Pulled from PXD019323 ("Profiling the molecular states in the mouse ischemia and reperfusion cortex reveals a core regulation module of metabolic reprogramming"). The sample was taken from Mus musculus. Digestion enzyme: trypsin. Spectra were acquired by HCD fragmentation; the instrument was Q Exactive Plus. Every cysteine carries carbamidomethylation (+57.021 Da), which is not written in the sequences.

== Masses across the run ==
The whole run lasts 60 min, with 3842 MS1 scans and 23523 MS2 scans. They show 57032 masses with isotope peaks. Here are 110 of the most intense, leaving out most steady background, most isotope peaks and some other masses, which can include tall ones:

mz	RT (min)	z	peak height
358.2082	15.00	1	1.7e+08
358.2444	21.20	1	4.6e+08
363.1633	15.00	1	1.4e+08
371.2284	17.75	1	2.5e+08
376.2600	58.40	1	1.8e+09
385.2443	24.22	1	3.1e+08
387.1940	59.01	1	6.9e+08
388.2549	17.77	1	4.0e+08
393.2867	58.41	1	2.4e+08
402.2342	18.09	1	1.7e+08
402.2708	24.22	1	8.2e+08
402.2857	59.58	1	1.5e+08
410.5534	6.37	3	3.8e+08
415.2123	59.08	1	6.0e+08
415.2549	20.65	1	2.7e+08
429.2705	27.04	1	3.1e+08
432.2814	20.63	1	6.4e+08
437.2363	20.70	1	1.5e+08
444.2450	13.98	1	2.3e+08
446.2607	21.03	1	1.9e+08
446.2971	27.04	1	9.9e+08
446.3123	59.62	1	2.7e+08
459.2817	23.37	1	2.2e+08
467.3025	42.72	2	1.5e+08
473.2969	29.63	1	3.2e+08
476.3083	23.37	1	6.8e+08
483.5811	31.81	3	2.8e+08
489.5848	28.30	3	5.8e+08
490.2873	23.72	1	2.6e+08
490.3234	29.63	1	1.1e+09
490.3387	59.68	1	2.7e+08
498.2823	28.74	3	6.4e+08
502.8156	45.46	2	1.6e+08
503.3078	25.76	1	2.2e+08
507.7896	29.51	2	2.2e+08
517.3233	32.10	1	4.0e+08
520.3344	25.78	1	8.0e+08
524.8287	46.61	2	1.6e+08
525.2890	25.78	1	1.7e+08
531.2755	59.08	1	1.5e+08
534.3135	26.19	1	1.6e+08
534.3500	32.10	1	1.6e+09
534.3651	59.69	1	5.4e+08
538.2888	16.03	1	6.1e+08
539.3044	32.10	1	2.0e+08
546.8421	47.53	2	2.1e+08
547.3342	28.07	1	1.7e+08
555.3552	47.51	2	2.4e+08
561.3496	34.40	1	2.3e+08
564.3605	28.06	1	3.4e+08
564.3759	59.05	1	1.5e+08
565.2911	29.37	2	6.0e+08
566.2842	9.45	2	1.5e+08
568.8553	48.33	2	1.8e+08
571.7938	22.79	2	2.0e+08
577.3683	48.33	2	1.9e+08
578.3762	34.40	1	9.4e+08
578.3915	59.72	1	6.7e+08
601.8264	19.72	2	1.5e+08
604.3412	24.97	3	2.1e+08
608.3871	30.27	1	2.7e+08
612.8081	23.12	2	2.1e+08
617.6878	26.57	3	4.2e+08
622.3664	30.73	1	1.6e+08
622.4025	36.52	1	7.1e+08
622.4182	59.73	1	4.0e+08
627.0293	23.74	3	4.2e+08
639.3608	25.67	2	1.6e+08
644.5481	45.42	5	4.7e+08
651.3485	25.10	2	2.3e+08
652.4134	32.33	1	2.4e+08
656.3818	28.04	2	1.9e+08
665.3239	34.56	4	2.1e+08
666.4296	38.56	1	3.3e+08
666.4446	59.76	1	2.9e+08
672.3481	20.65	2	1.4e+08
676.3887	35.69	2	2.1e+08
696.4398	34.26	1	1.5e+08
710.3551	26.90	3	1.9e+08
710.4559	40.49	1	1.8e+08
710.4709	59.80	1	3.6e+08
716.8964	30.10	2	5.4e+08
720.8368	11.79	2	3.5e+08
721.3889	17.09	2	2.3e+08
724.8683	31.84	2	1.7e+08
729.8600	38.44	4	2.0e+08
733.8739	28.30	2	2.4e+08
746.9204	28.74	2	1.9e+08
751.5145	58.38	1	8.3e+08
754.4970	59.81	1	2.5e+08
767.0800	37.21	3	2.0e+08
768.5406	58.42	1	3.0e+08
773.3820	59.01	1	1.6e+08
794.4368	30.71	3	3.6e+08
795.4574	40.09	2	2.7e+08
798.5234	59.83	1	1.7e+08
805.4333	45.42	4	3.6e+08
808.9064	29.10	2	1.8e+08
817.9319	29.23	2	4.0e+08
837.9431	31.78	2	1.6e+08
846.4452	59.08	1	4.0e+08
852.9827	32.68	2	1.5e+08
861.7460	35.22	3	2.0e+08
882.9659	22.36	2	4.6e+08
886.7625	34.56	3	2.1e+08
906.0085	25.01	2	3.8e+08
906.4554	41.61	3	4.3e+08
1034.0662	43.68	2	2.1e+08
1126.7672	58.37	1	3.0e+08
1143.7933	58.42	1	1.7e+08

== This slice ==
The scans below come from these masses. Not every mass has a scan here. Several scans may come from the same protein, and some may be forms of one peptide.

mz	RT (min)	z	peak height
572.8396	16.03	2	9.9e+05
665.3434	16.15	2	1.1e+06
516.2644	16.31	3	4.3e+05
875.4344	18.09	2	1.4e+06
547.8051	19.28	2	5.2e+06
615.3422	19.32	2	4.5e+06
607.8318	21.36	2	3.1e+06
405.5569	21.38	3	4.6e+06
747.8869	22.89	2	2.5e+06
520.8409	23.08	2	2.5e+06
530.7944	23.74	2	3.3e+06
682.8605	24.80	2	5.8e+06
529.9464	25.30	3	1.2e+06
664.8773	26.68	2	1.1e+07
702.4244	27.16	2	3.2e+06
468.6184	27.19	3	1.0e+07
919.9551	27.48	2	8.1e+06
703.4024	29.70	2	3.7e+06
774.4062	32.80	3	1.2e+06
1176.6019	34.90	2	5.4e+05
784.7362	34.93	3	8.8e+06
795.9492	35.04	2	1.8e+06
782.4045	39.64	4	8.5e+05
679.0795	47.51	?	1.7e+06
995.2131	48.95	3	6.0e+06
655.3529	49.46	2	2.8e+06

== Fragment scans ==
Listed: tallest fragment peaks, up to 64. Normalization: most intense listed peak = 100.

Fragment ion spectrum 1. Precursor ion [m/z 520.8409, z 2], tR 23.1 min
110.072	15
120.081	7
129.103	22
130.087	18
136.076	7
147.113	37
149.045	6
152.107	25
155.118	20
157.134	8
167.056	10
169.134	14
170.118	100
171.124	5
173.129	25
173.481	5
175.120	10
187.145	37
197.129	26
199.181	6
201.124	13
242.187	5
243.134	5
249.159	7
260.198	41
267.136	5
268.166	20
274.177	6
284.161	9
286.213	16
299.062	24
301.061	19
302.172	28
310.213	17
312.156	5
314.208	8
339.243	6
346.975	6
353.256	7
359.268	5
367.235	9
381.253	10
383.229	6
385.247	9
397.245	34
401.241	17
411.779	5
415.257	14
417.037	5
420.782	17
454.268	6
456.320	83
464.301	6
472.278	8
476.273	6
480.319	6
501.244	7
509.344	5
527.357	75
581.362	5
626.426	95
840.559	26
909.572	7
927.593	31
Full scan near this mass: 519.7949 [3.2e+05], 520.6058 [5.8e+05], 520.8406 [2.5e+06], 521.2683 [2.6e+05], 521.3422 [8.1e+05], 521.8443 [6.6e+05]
Interpretation: LSK[hydroxyisobutyryl]VAPVIK, 0.90
Assignments: 626.426 y(6); 456.320 y(4); 527.357 y(5); 260.198 y(2); 147.113 y(1); 397.245 b(3)-H2O; 927.593 y(8); 302.172 internal SK[hydroxyisobutyryl]; 197.129 internal PV; 840.559 y(7); 173.129 a(2); 129.103 y(1)-H2O; 268.166 internal VAP; 130.087 y(1)-NH3; 310.213 internal PVI; 401.241 internal SK[hydroxyisobutyryl]V; 420.782 y(7)²⁺; 286.213 internal K[hydroxyisobutyryl]V-CO; 169.134 internal PV-CO; 415.257 b(3); 201.124 b(2); 381.253 internal APVI; 367.235 internal VAPV; 284.161 internal SK[hydroxyisobutyryl]-H2O; 385.247 internal K[hydroxyisobutyryl]VA; 314.208 internal K[hydroxyisobutyryl]V; 472.278 internal SK[hydroxyisobutyryl]VA; 909.572 y(8)-H2O; 464.301 y(8)²⁺; 274.177 internal SK[hydroxyisobutyryl]-CO; 383.229 internal SK[hydroxyisobutyryl]V-H2O; 359.268 y(3); 242.187 y(2)-H2O

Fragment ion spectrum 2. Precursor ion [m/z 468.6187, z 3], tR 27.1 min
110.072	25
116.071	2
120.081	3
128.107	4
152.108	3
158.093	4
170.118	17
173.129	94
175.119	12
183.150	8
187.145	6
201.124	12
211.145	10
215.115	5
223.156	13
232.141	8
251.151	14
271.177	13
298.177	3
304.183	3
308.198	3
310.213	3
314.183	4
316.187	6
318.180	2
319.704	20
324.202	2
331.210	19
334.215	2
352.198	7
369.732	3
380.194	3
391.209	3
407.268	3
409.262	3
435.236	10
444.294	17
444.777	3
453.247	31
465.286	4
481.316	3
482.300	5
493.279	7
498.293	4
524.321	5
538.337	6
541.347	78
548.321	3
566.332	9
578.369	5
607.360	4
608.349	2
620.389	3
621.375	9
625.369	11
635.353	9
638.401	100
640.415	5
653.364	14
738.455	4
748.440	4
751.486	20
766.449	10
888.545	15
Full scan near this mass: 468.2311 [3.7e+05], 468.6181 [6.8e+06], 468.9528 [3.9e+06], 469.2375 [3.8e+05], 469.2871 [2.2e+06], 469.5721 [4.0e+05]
Interpretation: SLTK[hydroxyisobutyryl]HLPPLVGR, 0.90
Assignments: 638.401 y(6); 173.129 a(2); 541.347 y(5); 453.247 internal TK[hydroxyisobutyryl]H; 110.072 immonium H; 751.486 y(7); 319.704 y(6)²⁺; 331.210 y(3); 444.294 y(4); 888.545 y(8); 251.151 internal HL; 653.364 b(5); 223.156 internal HL-CO; 271.177 y(5)²⁺; 201.124 b(2); 175.119 y(1); 625.369 a(5); 766.449 b(6); 211.145 internal LP; 435.236 internal TK[hydroxyisobutyryl]H-H2O; 621.375 y(6)-NH3; 635.353 b(5)-H2O; 566.332 internal LTK[hydroxyisobutyryl]H; 183.150 internal LP-CO; 232.141 y(2); 352.198 internal K[hydroxyisobutyryl]H; 316.187 internal TK[hydroxyisobutyryl]; 524.321 y(5)-NH3; 215.115 y(2)-NH3; 748.440 b(6)-H2O; 465.286 internal K[hydroxyisobutyryl]HL; 498.293 b(4)-H2O; 314.183 y(3)-NH3; 158.093 y(1)-NH3; 738.455 a(6); 310.213 internal PLV; 444.777 y(8)²⁺; 308.198 internal LPP; 298.177 internal TK[hydroxyisobutyryl]-H2O; 407.268 internal PPLV; 318.180 b(5)-H2O²⁺; 324.202 internal K[hydroxyisobutyryl]H-CO

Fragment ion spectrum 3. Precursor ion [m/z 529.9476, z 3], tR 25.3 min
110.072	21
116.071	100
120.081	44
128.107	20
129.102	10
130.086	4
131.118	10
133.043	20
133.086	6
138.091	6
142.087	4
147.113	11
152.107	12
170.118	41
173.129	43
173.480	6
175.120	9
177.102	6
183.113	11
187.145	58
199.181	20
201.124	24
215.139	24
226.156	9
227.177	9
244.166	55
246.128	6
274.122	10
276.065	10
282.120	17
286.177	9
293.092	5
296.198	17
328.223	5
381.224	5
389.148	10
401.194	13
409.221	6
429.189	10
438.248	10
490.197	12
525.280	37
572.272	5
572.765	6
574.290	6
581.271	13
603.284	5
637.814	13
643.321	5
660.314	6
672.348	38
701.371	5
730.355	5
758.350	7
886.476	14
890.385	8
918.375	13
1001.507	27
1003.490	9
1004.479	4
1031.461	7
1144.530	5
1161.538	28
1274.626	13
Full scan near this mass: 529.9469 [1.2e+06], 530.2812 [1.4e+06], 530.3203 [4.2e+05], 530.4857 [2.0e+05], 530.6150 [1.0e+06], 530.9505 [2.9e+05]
Interpretation: VTILCDK[hydroxyisobutyryl]FSGHPK, 0.90
Assignments: 187.145 internal TI-CO; 244.166 y(2); 120.081 immonium F; 173.129 a(2); 672.348 y(6); 525.280 y(5); 1161.538 y(9); 1001.507 y(8); 201.124 b(2); 215.139 internal TI; 110.072 immonium H; 133.043 immonium C(cam); 199.181 internal IL-CO; 296.198 b(3)-H2O; 282.120 internal SGH; 886.476 y(7); 1274.626 y(10); 637.814 y(10)²⁺; 581.271 y(9)²⁺; 490.197 internal CDK[hydroxyisobutyryl]; 147.113 y(1); 183.113 b(2)-H2O; 129.102 y(1)-H2O; 274.122 internal LC; 429.189 internal FSGH; 438.248 y(4); 389.148 internal LCD; 276.065 internal CD; 226.156 y(2)-H2O; 227.177 internal IL; 246.128 internal LC-CO; 572.765 y(9)-NH3²⁺; 603.284 internal LCDK[hydroxyisobutyryl]; 328.223 internal TIL; 381.224 y(3); 572.272 y(9)-H2O²⁺; 130.086 y(1)-NH3

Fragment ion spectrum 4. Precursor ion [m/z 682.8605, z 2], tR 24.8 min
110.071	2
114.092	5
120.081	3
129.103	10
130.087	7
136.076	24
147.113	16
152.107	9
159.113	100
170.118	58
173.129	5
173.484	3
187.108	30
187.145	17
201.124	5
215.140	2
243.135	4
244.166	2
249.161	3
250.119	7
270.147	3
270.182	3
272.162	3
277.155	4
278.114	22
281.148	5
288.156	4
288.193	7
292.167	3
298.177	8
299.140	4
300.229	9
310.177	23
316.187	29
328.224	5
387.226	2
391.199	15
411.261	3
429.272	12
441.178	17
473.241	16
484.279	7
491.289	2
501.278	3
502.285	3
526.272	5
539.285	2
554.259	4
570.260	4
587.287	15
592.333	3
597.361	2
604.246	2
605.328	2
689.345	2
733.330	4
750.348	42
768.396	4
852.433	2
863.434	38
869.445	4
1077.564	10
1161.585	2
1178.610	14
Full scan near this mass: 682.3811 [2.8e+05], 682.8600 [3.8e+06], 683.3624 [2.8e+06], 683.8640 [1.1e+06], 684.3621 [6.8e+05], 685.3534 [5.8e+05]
Interpretation: SVTK[hydroxyisobutyryl]IYNYYK, 0.90
Assignments: 159.113 a(2); 750.348 y(5); 863.434 y(6); 187.108 b(2); 316.187 internal TK[hydroxyisobutyryl]; 136.076 immonium Y; 310.177 y(2); 278.114 internal YN; 441.178 internal YNY; 473.241 y(3); 147.113 y(1); 587.287 y(4); 391.199 internal IYN; 1178.610 y(8); 429.272 internal TK[hydroxyisobutyryl]I; 1077.564 y(7); 129.103 y(1)-H2O; 300.229 internal K[hydroxyisobutyryl]I-CO; 298.177 internal TK[hydroxyisobutyryl]-H2O; 288.193 internal TK[hydroxyisobutyryl]-CO; 130.087 y(1)-NH3; 250.119 internal YN-CO; 484.279 b(4)-H2O; 173.129 internal VT-CO; 201.124 internal VT; 328.224 internal K[hydroxyisobutyryl]I; 554.259 internal IYNY; 570.260 y(4)-NH3; 277.155 internal IY; 288.156 b(3); 292.167 y(2)-H2O; 502.285 b(4); 249.161 internal IY-CO; 592.333 internal TK[hydroxyisobutyryl]IY; 270.147 b(3)-H2O; 411.261 internal TK[hydroxyisobutyryl]I-H2O; 605.328 internal K[hydroxyisobutyryl]IYN; 597.361 b(5)-H2O; 491.289 internal K[hydroxyisobutyryl]IY; 1161.585 y(8)-NH3; 604.246 internal YNYY; 539.285 y(7)²⁺

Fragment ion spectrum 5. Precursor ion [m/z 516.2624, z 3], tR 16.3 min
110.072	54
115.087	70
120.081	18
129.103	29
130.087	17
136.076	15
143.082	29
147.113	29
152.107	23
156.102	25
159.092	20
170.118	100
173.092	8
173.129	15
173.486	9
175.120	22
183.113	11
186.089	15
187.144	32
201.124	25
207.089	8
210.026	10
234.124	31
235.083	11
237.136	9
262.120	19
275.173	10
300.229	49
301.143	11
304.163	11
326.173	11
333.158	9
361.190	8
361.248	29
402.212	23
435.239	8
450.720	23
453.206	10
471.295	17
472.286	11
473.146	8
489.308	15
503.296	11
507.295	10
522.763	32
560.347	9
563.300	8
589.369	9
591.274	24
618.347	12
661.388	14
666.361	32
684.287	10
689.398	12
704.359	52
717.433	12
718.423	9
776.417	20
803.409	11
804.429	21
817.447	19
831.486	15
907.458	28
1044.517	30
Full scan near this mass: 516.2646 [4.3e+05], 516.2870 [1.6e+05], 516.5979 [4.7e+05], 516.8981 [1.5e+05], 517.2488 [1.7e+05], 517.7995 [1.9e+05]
Interpretation: AANFVHMDTAQK[hydroxyisobutyryl]K, 0.90
Assignments: 115.087 a(2); 110.072 immonium H; 522.763 y(8)²⁺; 1044.517 y(8); 129.103 y(1)-H2O; 143.082 b(2); 361.248 y(2); 147.113 y(1); 907.458 y(7); 776.417 y(6); 120.081 immonium F; 471.295 y(3)-H2O; 130.087 y(1)-NH3; 489.308 y(3); 661.388 y(5); 560.347 y(4); 333.158 internal ANF; 361.190 internal NFV

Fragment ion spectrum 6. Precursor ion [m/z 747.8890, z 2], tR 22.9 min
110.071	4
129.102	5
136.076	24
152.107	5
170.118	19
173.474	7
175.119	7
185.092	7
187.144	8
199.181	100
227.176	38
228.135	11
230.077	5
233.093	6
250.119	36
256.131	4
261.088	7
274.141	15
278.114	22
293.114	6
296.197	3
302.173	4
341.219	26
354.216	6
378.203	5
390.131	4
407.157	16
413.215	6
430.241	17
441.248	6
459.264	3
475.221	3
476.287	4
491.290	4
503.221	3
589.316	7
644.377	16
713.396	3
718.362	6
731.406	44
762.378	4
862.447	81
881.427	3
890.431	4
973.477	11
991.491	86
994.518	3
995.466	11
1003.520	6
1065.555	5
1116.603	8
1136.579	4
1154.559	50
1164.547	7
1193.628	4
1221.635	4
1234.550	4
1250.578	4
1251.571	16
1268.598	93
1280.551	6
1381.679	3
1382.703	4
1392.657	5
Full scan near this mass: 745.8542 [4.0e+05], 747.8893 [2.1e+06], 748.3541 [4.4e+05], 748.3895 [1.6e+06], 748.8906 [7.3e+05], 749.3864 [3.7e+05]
Interpretation: LINYEMSK[hydroxyisobutyryl]RPSA, 0.90
Assignments: 199.181 a(2); 1268.598 y(10); 991.491 y(8); 862.447 y(7); 1154.559 y(9); 731.406 y(6); 227.176 b(2); 250.119 internal NY-CO; 341.219 b(3); 136.076 immonium Y; 278.114 internal NY; 430.241 y(4); 407.157 internal NYE; 644.377 y(5); 1251.571 y(10)-NH3; 274.141 y(3); 973.477 y(8)-H2O; 228.135 internal IN; 185.092 internal PS; 589.316 internal MSK[hydroxyisobutyryl]R; 413.215 y(4)-NH3; 293.114 internal YE; 302.173 internal SK[hydroxyisobutyryl]; 256.131 y(3)-H2O; 1250.578 y(10)-H2O; 1221.635 b(9); 713.396 y(6)-H2O; 1381.679 y(11)

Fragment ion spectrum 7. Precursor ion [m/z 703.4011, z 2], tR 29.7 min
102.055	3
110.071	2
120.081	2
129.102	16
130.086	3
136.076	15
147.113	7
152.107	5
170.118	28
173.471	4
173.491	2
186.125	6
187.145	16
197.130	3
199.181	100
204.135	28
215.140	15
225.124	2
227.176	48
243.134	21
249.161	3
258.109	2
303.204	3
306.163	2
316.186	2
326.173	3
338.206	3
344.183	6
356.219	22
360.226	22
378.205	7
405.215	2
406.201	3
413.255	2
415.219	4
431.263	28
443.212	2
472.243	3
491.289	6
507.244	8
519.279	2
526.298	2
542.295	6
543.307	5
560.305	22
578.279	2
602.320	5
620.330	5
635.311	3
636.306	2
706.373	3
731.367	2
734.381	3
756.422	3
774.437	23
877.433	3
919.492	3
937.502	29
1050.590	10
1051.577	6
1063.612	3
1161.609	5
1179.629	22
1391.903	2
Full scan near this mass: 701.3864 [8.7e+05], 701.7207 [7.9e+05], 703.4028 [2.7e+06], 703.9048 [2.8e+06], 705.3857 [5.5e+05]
Interpretation: LIELYK[hydroxyisobutyryl]EAGVGK, 0.90
Assignments: 199.181 a(2); 227.176 b(2); 937.502 y(8); 204.135 y(2); 431.263 y(5); 774.437 y(7); 356.219 b(3); 360.226 y(4); 560.305 y(6); 1179.629 y(10); 243.134 internal IE; 129.102 y(1)-H2O; 215.140 internal IE-CO; 136.076 immonium Y; 1050.590 y(9); 507.244 internal YK[hydroxyisobutyryl]E; 378.205 internal YK[hydroxyisobutyryl]; 147.113 y(1); 542.295 y(6)-H2O; 186.125 y(2)-H2O; 491.289 internal LYK[hydroxyisobutyryl]; 344.183 internal K[hydroxyisobutyryl]E; 1161.609 y(10)-H2O; 620.330 internal ELYK[hydroxyisobutyryl]; 415.219 internal K[hydroxyisobutyryl]EA; 472.243 internal K[hydroxyisobutyryl]EAG; 406.201 internal ELY; 303.204 y(3); 130.086 y(1)-NH3; 338.206 b(3)-H2O; 102.055 immonium E; 919.492 y(8)-H2O; 756.422 y(7)-H2O; 326.173 internal K[hydroxyisobutyryl]E-H2O; 225.124 internal IE-H2O; 258.109 internal EAG; 316.186 internal K[hydroxyisobutyryl]E-CO

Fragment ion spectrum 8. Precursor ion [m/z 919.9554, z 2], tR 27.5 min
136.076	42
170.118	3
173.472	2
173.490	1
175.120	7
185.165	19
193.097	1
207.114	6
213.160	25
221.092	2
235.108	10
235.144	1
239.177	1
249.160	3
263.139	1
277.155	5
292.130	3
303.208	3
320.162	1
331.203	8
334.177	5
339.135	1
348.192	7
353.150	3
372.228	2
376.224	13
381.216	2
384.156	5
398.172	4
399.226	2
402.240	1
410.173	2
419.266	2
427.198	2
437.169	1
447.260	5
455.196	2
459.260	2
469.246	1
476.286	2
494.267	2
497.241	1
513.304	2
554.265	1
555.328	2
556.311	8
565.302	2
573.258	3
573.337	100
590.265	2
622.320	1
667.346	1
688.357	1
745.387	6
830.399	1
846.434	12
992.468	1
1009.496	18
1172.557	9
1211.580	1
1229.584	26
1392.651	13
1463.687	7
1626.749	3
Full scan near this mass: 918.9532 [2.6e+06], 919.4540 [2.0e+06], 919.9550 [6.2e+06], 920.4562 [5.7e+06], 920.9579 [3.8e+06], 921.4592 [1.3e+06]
Interpretation: VLYAYGYYTGDPSK[hydroxyisobutyryl]R, 0.90
Assignments: 573.337 y(4); 136.076 immonium Y; 1229.584 y(10); 213.160 b(2); 185.165 a(2); 1009.496 y(8); 376.224 b(3); 1392.651 y(11); 846.434 y(7); 235.108 internal YA; 1172.557 y(9); 556.311 y(4)-NH3; 175.120 y(1); 1463.687 y(12); 348.192 internal LYA; 207.114 internal YA-CO; 745.387 y(6); 277.155 internal LY; 384.156 internal YGY; 447.260 b(4); 398.172 internal YAY; 1626.749 y(13); 292.130 internal AYG; 249.160 internal LY-CO; 555.328 y(4)-H2O; 455.196 internal YAYG; 381.216 internal PSK[hydroxyisobutyryl]-H2O; 221.092 internal YG; 476.286 y(3); 372.228 y(2)-NH3; 419.266 a(4); 399.226 internal PSK[hydroxyisobutyryl]; 459.260 y(3)-NH3; 193.097 internal YG-CO; 992.468 y(8)-NH3; 437.169 internal YTGD; 1211.580 y(10)-H2O; 688.357 y(5); 667.346 b(6)

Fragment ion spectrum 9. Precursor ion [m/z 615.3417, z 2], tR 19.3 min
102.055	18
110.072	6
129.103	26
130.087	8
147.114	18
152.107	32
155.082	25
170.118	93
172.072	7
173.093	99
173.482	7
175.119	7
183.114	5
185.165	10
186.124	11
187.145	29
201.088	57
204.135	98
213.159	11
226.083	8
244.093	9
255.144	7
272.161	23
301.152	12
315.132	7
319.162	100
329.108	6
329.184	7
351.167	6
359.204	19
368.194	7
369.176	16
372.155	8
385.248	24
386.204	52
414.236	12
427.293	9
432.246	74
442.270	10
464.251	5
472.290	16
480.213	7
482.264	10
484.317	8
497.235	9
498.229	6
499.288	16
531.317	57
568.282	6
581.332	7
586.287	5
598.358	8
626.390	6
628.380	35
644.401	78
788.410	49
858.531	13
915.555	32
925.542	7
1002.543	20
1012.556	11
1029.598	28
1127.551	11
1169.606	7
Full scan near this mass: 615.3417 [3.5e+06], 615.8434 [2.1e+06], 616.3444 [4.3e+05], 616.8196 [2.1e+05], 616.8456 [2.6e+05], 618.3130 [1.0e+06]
Interpretation: LNK[hydroxyisobutyryl]CGVISPR, 0.40
Assignments: 788.410 y(7); 628.380 y(6); 1002.543 y(8); 359.204 y(3); 472.290 y(4); 442.270 b(3); 255.144 y(2)-NH3; 175.119 y(1)

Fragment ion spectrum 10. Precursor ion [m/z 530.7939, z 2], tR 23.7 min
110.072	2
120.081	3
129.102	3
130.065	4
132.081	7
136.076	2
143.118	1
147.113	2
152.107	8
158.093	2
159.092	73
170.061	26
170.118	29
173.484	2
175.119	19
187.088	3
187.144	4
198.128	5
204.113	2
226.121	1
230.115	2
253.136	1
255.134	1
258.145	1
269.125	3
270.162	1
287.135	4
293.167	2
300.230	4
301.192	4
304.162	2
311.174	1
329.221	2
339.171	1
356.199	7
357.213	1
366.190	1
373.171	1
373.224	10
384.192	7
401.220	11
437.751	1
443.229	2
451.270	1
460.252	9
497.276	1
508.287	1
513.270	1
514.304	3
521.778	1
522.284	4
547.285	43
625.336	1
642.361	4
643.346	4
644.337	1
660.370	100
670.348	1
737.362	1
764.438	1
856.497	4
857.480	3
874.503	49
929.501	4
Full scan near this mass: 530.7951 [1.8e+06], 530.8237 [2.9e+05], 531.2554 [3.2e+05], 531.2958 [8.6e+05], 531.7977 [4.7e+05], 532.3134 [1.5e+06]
Interpretation: WK[hydroxyisobutyryl]LSGVER, 0.90
Assignments: 660.370 y(6); 159.092 immonium W; 874.503 y(7); 547.285 y(5); 175.119 y(1); 401.220 b(2); 373.224 a(2); 460.252 y(4); 384.192 b(2)-NH3; 522.284 parent-NH3²⁺; 287.135 y(2)-NH3; 643.346 y(6)-NH3; 642.361 y(6)-H2O; 856.497 y(7)-H2O; 857.480 y(7)-NH3; 514.304 b(3); 443.229 y(4)-NH3; 158.093 y(1)-NH3; 304.162 y(2); 357.213 internal LSGV; 258.145 internal LSG; 497.276 b(3)-NH3; 373.171 internal SGVE; 437.751 y(7)²⁺

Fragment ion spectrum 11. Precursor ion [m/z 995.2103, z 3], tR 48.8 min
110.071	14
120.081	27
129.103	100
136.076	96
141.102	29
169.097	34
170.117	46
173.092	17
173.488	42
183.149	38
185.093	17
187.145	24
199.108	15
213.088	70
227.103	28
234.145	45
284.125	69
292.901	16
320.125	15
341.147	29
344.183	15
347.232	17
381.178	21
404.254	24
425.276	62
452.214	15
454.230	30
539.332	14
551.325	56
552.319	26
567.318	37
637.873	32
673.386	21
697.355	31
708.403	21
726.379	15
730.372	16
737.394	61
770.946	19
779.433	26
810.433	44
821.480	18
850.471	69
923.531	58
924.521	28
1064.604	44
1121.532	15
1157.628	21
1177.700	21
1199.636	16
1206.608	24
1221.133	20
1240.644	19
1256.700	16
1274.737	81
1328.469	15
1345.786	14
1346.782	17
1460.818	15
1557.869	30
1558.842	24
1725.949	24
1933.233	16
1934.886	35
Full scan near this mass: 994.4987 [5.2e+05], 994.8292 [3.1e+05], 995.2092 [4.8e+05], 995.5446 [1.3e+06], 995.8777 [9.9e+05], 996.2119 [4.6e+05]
Interpretation: DLKPENLLYATPAPDAPLK[hydroxyisobutyryl]IADFGLSK, 0.90
Assignments: 129.103 y(1)-H2O; 136.076 immonium Y; 1274.737 y(11); 213.088 internal PD; 850.471 y(8); 284.125 internal APD; 425.276 internal PLK[hydroxyisobutyryl]; 737.394 y(7); 923.531 b(8); 551.325 y(5); 234.145 y(2); 1064.604 y(9); 810.433 b(7); 567.318 internal PENLL; 169.097 internal PA; 637.873 y(11)²⁺; 697.355 b(6); 1557.869 y(14); 454.230 internal PENL; 341.147 internal PEN; 141.102 internal PA-CO; 227.103 internal PE; 120.081 immonium F; 779.433 y(14)²⁺; 1725.949 y(16); 404.254 y(4); 673.386 y(12)²⁺; 1157.628 b(10); 381.178 internal PAPD; 1177.700 y(10); 1240.644 b(11)-H2O; 347.232 y(3); 1346.782 y(12) M+1; 185.093 internal PD-CO; 173.092 internal AT; 1256.700 y(11)-H2O; 452.214 internal PAPDA; 1460.818 y(13); 199.108 internal TP; 320.125 internal DFG; 1345.786 y(12)

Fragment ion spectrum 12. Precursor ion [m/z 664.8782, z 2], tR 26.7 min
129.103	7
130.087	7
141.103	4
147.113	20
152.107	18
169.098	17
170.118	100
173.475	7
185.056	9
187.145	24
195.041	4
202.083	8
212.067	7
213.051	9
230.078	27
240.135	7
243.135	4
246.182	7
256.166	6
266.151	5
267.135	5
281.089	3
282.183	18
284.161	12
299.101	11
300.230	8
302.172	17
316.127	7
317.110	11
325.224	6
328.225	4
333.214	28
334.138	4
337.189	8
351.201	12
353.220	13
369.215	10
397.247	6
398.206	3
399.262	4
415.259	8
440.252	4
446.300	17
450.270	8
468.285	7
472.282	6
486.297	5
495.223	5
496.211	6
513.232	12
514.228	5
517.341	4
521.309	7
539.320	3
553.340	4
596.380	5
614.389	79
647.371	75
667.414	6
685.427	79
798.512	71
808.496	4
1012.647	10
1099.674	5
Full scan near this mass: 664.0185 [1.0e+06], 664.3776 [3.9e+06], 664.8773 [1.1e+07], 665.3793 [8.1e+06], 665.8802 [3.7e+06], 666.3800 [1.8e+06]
Interpretation: DNSK[hydroxyisobutyryl]LAPALSVK, 0.90
Assignments: 685.427 y(7); 614.389 y(6); 798.512 y(8); 333.214 y(3); 230.078 b(2); 147.113 y(1); 282.183 internal LAP; 302.172 internal SK[hydroxyisobutyryl]; 446.300 y(4); 169.098 internal AP; 353.220 internal LAPA; 513.232 b(4)-H2O; 284.161 internal SK[hydroxyisobutyryl]-H2O; 317.110 b(3); 299.101 b(3)-H2O; 369.215 internal PALS; 1012.647 y(9); 213.051 b(2)-NH3; 415.259 internal SK[hydroxyisobutyryl]L; 202.083 a(2); 300.230 internal K[hydroxyisobutyryl]L-CO; 129.103 y(1)-H2O; 212.067 b(2)-H2O; 130.087 y(1)-NH3; 240.135 internal APA; 468.285 internal PALSV; 246.182 y(2); 667.414 y(7)-H2O; 397.247 internal SK[hydroxyisobutyryl]L-H2O; 596.380 y(6)-H2O; 486.297 internal SK[hydroxyisobutyryl]LA; 1099.674 y(10); 517.341 y(5); 328.225 internal K[hydroxyisobutyryl]L; 141.103 internal AP-CO; 399.262 internal K[hydroxyisobutyryl]LA

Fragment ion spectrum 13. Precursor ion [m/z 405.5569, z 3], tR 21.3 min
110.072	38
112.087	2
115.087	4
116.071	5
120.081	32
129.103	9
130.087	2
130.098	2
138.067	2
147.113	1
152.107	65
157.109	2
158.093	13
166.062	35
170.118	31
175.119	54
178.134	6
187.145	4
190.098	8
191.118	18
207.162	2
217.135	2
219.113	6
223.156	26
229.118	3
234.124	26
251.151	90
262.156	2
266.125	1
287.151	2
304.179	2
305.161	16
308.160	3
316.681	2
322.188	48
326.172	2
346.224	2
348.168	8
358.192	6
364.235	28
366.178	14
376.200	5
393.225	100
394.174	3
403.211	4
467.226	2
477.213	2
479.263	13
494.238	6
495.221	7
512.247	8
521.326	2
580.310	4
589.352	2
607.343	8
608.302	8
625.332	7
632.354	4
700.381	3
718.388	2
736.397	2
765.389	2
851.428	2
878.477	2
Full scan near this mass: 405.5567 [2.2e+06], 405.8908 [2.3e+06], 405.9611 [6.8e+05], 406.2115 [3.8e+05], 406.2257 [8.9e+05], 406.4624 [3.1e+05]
Interpretation: IHLDEK[hydroxyisobutyryl]AFR, 0.90
Assignments: 393.225 y(3); 251.151 b(2); 175.119 y(1); 322.188 y(2); 110.072 immonium H; 120.081 immonium F; 364.235 b(3); 223.156 a(2); 191.118 internal AF-CO; 305.161 y(2)-NH3; 366.178 internal HLD; 158.093 y(1)-NH3; 479.263 b(4); 608.302 b(5); 495.221 internal HLDE; 219.113 internal AF; 376.200 y(3)-NH3; 403.211 b(6)-NH3²⁺; 580.310 a(5); 229.118 internal LD; 112.087 immonium R-NH3; 304.179 y(4)²⁺; 346.224 b(3)-H2O; 718.388 y(5)-H2O; 851.428 y(6); 157.109 y(1)-H2O; 736.397 y(5)

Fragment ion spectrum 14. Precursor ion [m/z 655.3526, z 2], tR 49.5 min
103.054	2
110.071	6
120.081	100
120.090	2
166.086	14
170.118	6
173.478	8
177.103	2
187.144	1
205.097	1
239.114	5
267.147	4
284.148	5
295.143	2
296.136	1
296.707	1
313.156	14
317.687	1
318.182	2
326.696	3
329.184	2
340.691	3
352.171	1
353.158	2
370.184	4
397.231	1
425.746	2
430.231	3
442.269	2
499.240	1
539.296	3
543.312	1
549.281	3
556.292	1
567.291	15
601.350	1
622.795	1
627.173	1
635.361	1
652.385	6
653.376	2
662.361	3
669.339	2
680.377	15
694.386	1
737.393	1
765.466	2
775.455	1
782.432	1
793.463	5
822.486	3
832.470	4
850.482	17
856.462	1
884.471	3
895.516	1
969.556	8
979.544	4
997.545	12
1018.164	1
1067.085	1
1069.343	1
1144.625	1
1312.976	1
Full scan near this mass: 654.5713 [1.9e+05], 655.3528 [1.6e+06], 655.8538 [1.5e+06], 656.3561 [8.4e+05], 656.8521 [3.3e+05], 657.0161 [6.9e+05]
Interpretation: HTGGK[hydroxyisobutyryl]ILGFFF, 0.90
Assignments: 120.081 immonium F; 850.482 b(8); 567.291 b(5); 680.377 b(6); 313.156 y(2); 166.086 y(1); 997.545 b(9); 969.556 a(9); 110.071 immonium H; 284.148 b(5)²⁺; 793.463 b(7); 239.114 b(2); 832.470 b(8)-H2O; 979.544 b(9)-H2O; 539.296 a(5); 822.486 a(8); 662.361 b(6)-H2O; 340.691 b(6)²⁺; 430.231 internal TGGK[hydroxyisobutyryl]; 549.281 b(5)-H2O; 765.466 a(7); 318.182 internal LGF; 177.103 internal GF-CO; 329.184 internal GGK[hydroxyisobutyryl]; 425.746 b(8)²⁺; 295.143 y(2)-H2O; 442.269 internal GGK[hydroxyisobutyryl]I; 353.158 b(4); 205.097 internal GF; 1144.625 b(10); 397.231 b(7)²⁺; 296.136 b(3); 775.455 b(7)-H2O

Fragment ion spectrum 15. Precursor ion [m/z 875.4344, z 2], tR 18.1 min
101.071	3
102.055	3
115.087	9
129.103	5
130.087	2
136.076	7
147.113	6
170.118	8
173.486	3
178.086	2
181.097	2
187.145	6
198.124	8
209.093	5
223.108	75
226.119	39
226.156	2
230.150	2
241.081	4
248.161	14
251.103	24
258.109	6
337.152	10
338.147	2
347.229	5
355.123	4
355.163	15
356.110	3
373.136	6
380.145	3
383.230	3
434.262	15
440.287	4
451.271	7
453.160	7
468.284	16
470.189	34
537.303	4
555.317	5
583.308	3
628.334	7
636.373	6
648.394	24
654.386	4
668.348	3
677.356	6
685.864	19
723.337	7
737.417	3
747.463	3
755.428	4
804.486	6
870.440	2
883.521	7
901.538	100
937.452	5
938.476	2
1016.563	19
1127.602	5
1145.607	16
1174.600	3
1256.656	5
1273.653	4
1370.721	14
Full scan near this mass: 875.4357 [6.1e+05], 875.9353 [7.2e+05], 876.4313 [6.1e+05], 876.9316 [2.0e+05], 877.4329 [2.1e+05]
Interpretation: SYEPQEDPGVK[hydroxyisobutyryl]SVTK, 0.90
Assignments: 901.538 y(8); 223.108 a(2); 226.119 internal PQ; 470.189 internal PQED; 648.394 y(5); 251.103 b(2); 1016.563 y(9); 685.864 y(12)²⁺; 1145.607 y(10); 468.284 internal PGVK[hydroxyisobutyryl]; 434.262 y(4); 355.163 internal EPQ; 248.161 y(2); 1370.721 y(12); 337.152 internal EPQ-H2O; 198.124 internal PQ-CO; 451.271 y(8)²⁺; 883.521 y(8)-H2O; 628.334 y(11)-H2O²⁺; 136.076 immonium Y; 373.136 internal QED; 677.356 y(12)-NH3²⁺; 258.109 internal QE; 147.113 y(1); 804.486 y(7); 129.103 y(1)-H2O; 555.317 internal PGVK[hydroxyisobutyryl]S; 347.229 y(3); 1127.602 y(10)-H2O; 355.123 internal QED-H2O; 654.386 internal PGVK[hydroxyisobutyryl]SV; 747.463 y(6); 102.055 immonium E; 101.071 immonium Q; 380.145 b(3); 130.087 y(1)-NH3; 230.150 y(2)-H2O

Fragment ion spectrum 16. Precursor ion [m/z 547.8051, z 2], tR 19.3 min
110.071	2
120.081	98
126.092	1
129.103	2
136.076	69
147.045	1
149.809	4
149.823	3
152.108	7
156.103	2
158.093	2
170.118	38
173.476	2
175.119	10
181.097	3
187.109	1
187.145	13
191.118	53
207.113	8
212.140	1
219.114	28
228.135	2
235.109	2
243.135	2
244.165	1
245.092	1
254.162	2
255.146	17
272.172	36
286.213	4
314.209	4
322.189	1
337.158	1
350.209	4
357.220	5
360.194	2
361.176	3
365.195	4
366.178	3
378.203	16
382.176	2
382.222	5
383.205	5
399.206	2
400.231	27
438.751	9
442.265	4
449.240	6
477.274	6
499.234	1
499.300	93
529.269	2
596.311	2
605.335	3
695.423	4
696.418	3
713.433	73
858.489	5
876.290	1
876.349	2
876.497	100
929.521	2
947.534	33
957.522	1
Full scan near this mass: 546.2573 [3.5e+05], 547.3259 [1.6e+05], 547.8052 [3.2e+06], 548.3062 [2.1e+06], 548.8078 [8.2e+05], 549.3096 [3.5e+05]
Interpretation: FAYK[hydroxyisobutyryl]VQPR, 0.90
Assignments: 876.497 y(6); 120.081 immonium F; 499.300 y(4); 713.433 y(5); 136.076 immonium Y; 191.118 a(2); 272.172 y(2); 947.534 y(7); 219.114 b(2); 400.231 y(3); 255.146 y(2)-NH3; 378.203 internal YK[hydroxyisobutyryl]; 175.119 y(1); 438.751 y(6)²⁺; 207.113 internal AY-CO; 449.240 internal AYK[hydroxyisobutyryl]; 477.274 internal YK[hydroxyisobutyryl]V; 357.220 y(5)²⁺; 383.205 y(3)-NH3; 382.222 y(3)-H2O; 286.213 internal K[hydroxyisobutyryl]V-CO; 442.265 internal K[hydroxyisobutyryl]VQ; 350.209 internal YK[hydroxyisobutyryl]-CO; 314.209 internal K[hydroxyisobutyryl]V; 605.335 internal YK[hydroxyisobutyryl]VQ; 596.311 b(4); 382.176 b(3); 158.093 y(1)-NH3; 228.135 internal VQ; 235.109 internal AY; 254.162 y(2)-H2O

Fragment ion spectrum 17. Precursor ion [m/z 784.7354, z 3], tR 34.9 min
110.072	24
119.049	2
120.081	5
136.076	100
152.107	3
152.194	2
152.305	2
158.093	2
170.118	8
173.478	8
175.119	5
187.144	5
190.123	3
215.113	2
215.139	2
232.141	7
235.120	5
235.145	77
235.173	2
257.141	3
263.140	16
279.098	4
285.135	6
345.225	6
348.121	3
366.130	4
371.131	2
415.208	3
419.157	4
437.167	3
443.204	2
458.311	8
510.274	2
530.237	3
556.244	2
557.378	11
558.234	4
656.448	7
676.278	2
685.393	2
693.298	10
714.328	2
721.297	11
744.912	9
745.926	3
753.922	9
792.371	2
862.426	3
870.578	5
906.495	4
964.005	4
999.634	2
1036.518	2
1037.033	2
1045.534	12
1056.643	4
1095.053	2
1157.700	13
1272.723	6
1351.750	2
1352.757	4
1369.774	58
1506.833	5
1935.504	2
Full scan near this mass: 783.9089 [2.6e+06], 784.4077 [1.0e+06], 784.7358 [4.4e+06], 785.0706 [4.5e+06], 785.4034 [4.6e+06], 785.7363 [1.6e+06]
Interpretation: YVYDSAFHPDTGEK[hydroxyisobutyryl]VVLIGR, 0.90
Assignments: 136.076 immonium Y; 235.145 a(2); 1369.774 y(12); 110.072 immonium H; 263.140 b(2); 1157.700 y(10); 1045.534 y(18)²⁺; 557.378 y(5); 753.922 y(13)²⁺; 744.912 y(13)-H2O²⁺; 458.311 y(4); 232.141 y(2); 656.448 y(6); 345.225 y(3); 1272.723 y(11); 285.135 internal FH; 870.578 y(7); 120.081 immonium F; 1506.833 y(13); 175.119 y(1); 235.120 internal HP; 964.005 y(17)²⁺; 366.130 internal YDS; 1056.643 y(9); 906.495 y(16)²⁺; 279.098 internal YD; 1352.757 y(12)-NH3; 348.121 internal YDS-H2O; 257.141 internal FH-CO; 437.167 internal YDSA; 1037.033 y(18)-NH3²⁺; 685.393 y(12)²⁺; 1351.750 y(12)-H2O; 1036.518 y(18)-H2O²⁺; 215.113 y(2)-NH3; 443.204 internal SAFH; 714.328 internal PDTGEK[hydroxyisobutyryl]; 158.093 y(1)-NH3; 999.634 y(8)

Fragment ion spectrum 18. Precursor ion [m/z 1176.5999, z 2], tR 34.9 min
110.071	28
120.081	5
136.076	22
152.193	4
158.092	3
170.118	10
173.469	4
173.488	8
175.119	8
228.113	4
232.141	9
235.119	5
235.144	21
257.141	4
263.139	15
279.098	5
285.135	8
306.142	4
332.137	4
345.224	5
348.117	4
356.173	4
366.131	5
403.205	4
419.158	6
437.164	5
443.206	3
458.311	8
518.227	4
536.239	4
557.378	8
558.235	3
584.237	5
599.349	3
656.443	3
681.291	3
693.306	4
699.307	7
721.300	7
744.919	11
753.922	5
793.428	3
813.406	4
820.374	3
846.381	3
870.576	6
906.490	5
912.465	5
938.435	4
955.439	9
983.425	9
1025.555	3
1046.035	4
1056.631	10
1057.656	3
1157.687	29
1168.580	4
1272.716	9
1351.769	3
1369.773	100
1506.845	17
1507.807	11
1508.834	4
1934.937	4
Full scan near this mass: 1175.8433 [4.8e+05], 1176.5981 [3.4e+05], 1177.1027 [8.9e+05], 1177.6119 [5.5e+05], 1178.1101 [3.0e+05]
The same neutral mass as scan 17, at another charge and at about the same time. Shared peaks include scan 17's y(7), y(9), y(10), y(11), y(12), y(13), y(13)²⁺ and y(16)²⁺.
Interpretation: YVYDSAFHPDTGEK[hydroxyisobutyryl]VVLIGR, 0.90
Assignments: 1369.773 y(12); 1157.687 y(10); 110.071 immonium H; 136.076 immonium Y; 235.144 a(2); 1506.845 y(13); 263.139 b(2); 744.919 y(13)-H2O²⁺; 1056.631 y(9); 232.141 y(2); 983.425 b(8); 1272.716 y(11); 175.119 y(1); 285.135 internal FH; 458.311 y(4); 557.378 y(5); 699.307 b(6); 870.576 y(7); 235.119 internal HP; 753.922 y(13)²⁺; 279.098 internal YD; 366.131 internal YDS; 120.081 immonium F; 345.224 y(3); 906.490 y(16)²⁺; 356.173 internal AFH; 348.117 internal YDS-H2O; 257.141 internal FH-CO; 158.092 y(1)-NH3; 681.291 b(6)-H2O; 656.443 y(6); 443.206 internal SAFH; 846.381 b(7); 1351.769 y(12)-H2O

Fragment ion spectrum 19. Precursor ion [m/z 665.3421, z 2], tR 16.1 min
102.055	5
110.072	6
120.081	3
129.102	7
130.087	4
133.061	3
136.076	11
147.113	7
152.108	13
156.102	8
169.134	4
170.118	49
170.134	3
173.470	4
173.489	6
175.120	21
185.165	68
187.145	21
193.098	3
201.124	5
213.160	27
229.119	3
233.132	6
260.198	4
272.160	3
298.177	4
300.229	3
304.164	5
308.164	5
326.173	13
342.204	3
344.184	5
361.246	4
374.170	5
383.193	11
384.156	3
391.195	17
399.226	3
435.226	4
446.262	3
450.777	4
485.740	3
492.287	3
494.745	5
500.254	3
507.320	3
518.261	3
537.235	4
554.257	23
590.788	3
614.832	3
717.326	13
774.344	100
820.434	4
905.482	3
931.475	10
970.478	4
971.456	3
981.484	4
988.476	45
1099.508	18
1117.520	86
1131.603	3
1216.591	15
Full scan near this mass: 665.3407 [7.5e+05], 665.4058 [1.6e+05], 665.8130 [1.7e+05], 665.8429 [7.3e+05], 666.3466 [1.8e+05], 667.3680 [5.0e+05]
Interpretation: IVEK[hydroxyisobutyryl]GYYSER, 0.90
Assignments: 774.344 y(6); 1117.520 y(8); 185.165 a(2); 988.476 y(7); 213.160 b(2); 554.257 y(4); 175.120 y(1); 1099.508 y(8)-H2O; 391.195 y(3); 1216.591 y(9); 717.326 y(5); 326.173 internal EK[hydroxyisobutyryl]-H2O; 136.076 immonium Y; 102.055 immonium E; 304.164 y(2); 374.170 y(3)-NH3; 494.745 y(7)²⁺; 344.184 internal EK[hydroxyisobutyryl]; 201.124 internal VE-CO; 435.226 internal K[hydroxyisobutyryl]GY; 537.235 y(4)-NH3; 298.177 b(5)-H2O²⁺; 229.119 internal VE; 342.204 b(3); 485.740 y(7)-H2O²⁺; 384.156 internal GYY; 272.160 internal K[hydroxyisobutyryl]G; 971.456 y(7)-NH3

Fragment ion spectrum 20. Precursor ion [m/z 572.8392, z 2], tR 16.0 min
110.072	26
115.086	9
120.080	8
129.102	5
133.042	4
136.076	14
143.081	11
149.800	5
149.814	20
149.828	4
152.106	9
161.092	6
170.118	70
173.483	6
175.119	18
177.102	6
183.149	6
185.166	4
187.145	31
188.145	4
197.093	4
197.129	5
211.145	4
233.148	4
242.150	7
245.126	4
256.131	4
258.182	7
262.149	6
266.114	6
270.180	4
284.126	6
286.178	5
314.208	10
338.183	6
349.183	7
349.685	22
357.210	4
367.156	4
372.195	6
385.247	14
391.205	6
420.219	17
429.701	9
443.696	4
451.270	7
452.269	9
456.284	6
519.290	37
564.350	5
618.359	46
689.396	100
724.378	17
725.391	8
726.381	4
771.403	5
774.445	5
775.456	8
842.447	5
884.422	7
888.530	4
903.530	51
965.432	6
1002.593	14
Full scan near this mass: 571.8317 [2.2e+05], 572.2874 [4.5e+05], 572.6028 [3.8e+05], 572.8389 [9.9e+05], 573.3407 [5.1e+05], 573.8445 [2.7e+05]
Interpretation: AAVK[hydroxyisobutyryl]AVVASSR, 0.90
Assignments: 689.396 y(7); 903.530 y(8); 618.359 y(6); 519.290 y(5); 175.119 y(1); 420.219 y(4); 385.247 internal AVK[hydroxyisobutyryl]; 1002.593 y(9); 143.081 b(2); 314.208 internal VK[hydroxyisobutyryl]; 452.269 y(8)²⁺; 115.086 a(2); 242.150 b(3); 258.182 internal K[hydroxyisobutyryl]A-CO; 349.183 y(3); 456.284 b(4); 262.149 y(2); 286.178 internal K[hydroxyisobutyryl]A; 245.126 y(2)-NH3; 270.180 internal AVV

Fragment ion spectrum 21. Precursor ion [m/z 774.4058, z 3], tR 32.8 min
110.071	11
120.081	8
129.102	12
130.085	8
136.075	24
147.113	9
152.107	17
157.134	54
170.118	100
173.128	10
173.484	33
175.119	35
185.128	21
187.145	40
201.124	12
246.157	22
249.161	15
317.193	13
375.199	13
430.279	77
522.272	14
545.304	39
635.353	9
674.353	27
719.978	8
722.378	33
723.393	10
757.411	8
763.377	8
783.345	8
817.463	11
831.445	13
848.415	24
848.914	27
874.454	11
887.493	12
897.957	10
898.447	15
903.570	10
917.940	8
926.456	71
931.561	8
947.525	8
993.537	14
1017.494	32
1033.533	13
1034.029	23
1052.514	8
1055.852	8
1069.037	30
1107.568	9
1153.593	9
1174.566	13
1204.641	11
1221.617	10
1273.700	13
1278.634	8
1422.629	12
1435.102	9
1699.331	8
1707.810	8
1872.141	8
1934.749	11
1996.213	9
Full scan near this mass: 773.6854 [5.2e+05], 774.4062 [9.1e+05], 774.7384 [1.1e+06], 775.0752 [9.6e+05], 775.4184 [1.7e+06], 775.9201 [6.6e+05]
Interpretation: KDEIATVETINNGK[hydroxyisobutyryl]SIFEAR, 0.90
Assignments: 175.119 y(1); 722.378 y(6); 246.157 y(2); 522.272 y(4); 993.537 y(8); 375.199 y(3); 874.454 y(15)-NH3²⁺; 1221.617 y(10); 1107.568 y(9); 635.353 y(5); 757.411 b(7); 120.081 immonium F

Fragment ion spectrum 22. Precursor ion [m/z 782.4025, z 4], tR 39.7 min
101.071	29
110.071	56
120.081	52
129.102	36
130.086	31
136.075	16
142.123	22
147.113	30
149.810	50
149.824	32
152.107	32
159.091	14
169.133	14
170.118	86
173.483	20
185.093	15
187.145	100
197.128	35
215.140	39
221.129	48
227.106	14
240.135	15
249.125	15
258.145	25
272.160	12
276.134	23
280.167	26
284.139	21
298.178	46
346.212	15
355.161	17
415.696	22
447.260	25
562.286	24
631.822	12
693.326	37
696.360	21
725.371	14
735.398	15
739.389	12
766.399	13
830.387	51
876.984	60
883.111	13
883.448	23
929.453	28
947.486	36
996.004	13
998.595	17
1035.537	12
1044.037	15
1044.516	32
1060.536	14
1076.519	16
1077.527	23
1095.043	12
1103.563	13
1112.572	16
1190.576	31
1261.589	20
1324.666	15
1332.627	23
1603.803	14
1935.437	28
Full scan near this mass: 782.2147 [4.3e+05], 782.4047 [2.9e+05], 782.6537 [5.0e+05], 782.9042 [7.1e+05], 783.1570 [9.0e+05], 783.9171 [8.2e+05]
Interpretation: LTTFQALQHPWVTGK[hydroxyisobutyryl]AANFVHMDTAQK, 0.85
Assignments: 187.145 a(2); 110.071 immonium H; 120.081 immonium F; 830.387 y(7); 221.129 internal TF-CO; 298.178 b(3)-H2O; 215.140 b(2); 693.326 y(6); 129.102 y(1)-H2O; 197.128 b(2)-H2O; 1190.576 y(10); 130.086 y(1)-NH3; 147.113 y(1); 101.071 immonium Q; 929.453 y(8); 447.260 y(4); 258.145 y(2)-NH3; 562.286 y(5); 1332.627 y(12); 276.134 internal FQ; 415.696 y(7)²⁺; 284.139 internal PW; 696.360 y(18)³⁺; 1261.589 y(11); 1112.572 y(19)²⁺; 1076.519 y(9); 249.125 internal TF; 1044.037 y(18)²⁺; 346.212 y(3); 159.091 immonium W; 1603.803 y(14); 766.399 b(20)³⁺; 1103.563 y(19)-H2O²⁺; 272.160 internal GK[hydroxyisobutyryl]

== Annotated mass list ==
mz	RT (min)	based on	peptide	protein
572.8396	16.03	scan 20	AAVK[hydroxyisobutyryl]AVVASSR	Camk4
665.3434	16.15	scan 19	IVEK[hydroxyisobutyryl]GYYSER	Camk4
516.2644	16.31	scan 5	AANFVHMDTAQK[hydroxyisobutyryl]K	Camk4
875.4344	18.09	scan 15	SYEPQEDPGVK[hydroxyisobutyryl]SVTK	Taldo1
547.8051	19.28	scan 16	FAYK[hydroxyisobutyryl]VQPR	Mpc1
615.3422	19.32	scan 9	LNK[hydroxyisobutyryl]CGVISPR (only a guess)	Rps15a, if the peptide is right
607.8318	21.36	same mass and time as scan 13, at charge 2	IHLDEK[hydroxyisobutyryl]AFR	Taldo1
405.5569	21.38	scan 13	IHLDEK[hydroxyisobutyryl]AFR	Taldo1
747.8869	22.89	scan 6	LINYEMSK[hydroxyisobutyryl]RPSA	Mpc1
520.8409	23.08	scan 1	LSK[hydroxyisobutyryl]VAPVIK	Gad2
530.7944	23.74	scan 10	WK[hydroxyisobutyryl]LSGVER	Gad2
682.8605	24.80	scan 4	SVTK[hydroxyisobutyryl]IYNYYK	Taldo1
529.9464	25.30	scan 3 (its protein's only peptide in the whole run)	VTILCDK[hydroxyisobutyryl]FSGHPK	Pabpn1 (or a close relative) (rests on one peptide)
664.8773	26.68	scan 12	DNSK[hydroxyisobutyryl]LAPALSVK	Taldo1
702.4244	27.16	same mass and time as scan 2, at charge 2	SLTK[hydroxyisobutyryl]HLPPLVGR	Sfxn3
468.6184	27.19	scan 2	SLTK[hydroxyisobutyryl]HLPPLVGR	Sfxn3
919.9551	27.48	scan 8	VLYAYGYYTGDPSK[hydroxyisobutyryl]R	Mgst3
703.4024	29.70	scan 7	LIELYK[hydroxyisobutyryl]EAGVGK	Taldo1
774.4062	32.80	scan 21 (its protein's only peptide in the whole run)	KDEIATVETINNGK[hydroxyisobutyryl]SIFEAR	Aldh9a1 (rests on one peptide)
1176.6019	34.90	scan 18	YVYDSAFHPDTGEK[hydroxyisobutyryl]VVLIGR	Sfxn3
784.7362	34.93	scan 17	YVYDSAFHPDTGEK[hydroxyisobutyryl]VVLIGR	Sfxn3
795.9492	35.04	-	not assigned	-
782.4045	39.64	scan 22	LTTFQALQHPWVTGK[hydroxyisobutyryl]AANFVHMDTAQK	Camk4
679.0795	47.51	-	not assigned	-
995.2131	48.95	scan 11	DLKPENLLYATPAPDAPLK[hydroxyisobutyryl]IADFGLSK	Camk4
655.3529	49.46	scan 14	HTGGK[hydroxyisobutyryl]ILGFFF	Rps15a

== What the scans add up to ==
- Scans 1 and 10: 2 peptides of Glutamate decarboxylase 2 (Gad2, P48320). These scans cover residues 379-386 and 526-534 of its 585 residues.
- Scans 2, 17 and 18: 2 peptides of Sideroflexin-3 (Sfxn3, Q91V61). These scans cover residues 72-91 and 166-177 of its 321 residues.
- Scans 4, 7, 12, 13 and 15: 5 peptides of Transaldolase (Taldo1, Q93092). These scans cover residues 125-136, 205-225, 266-277 and 287-295 of its 337 residues.
- Scans 5, 11, 19, 20 and 22: 5 peptides of Calcium/calmodulin-dependent protein kinase type IV (Camk4, P08414). These scans cover residues 126-135, 160-186, 285-312 and 324-334 of its 469 residues.
- Scans 6 and 16: 2 peptides of Mitochondrial pyruvate carrier 1 (Mpc1, P63030). These scans cover residues 69-76 and 98-109 of its 109 residues.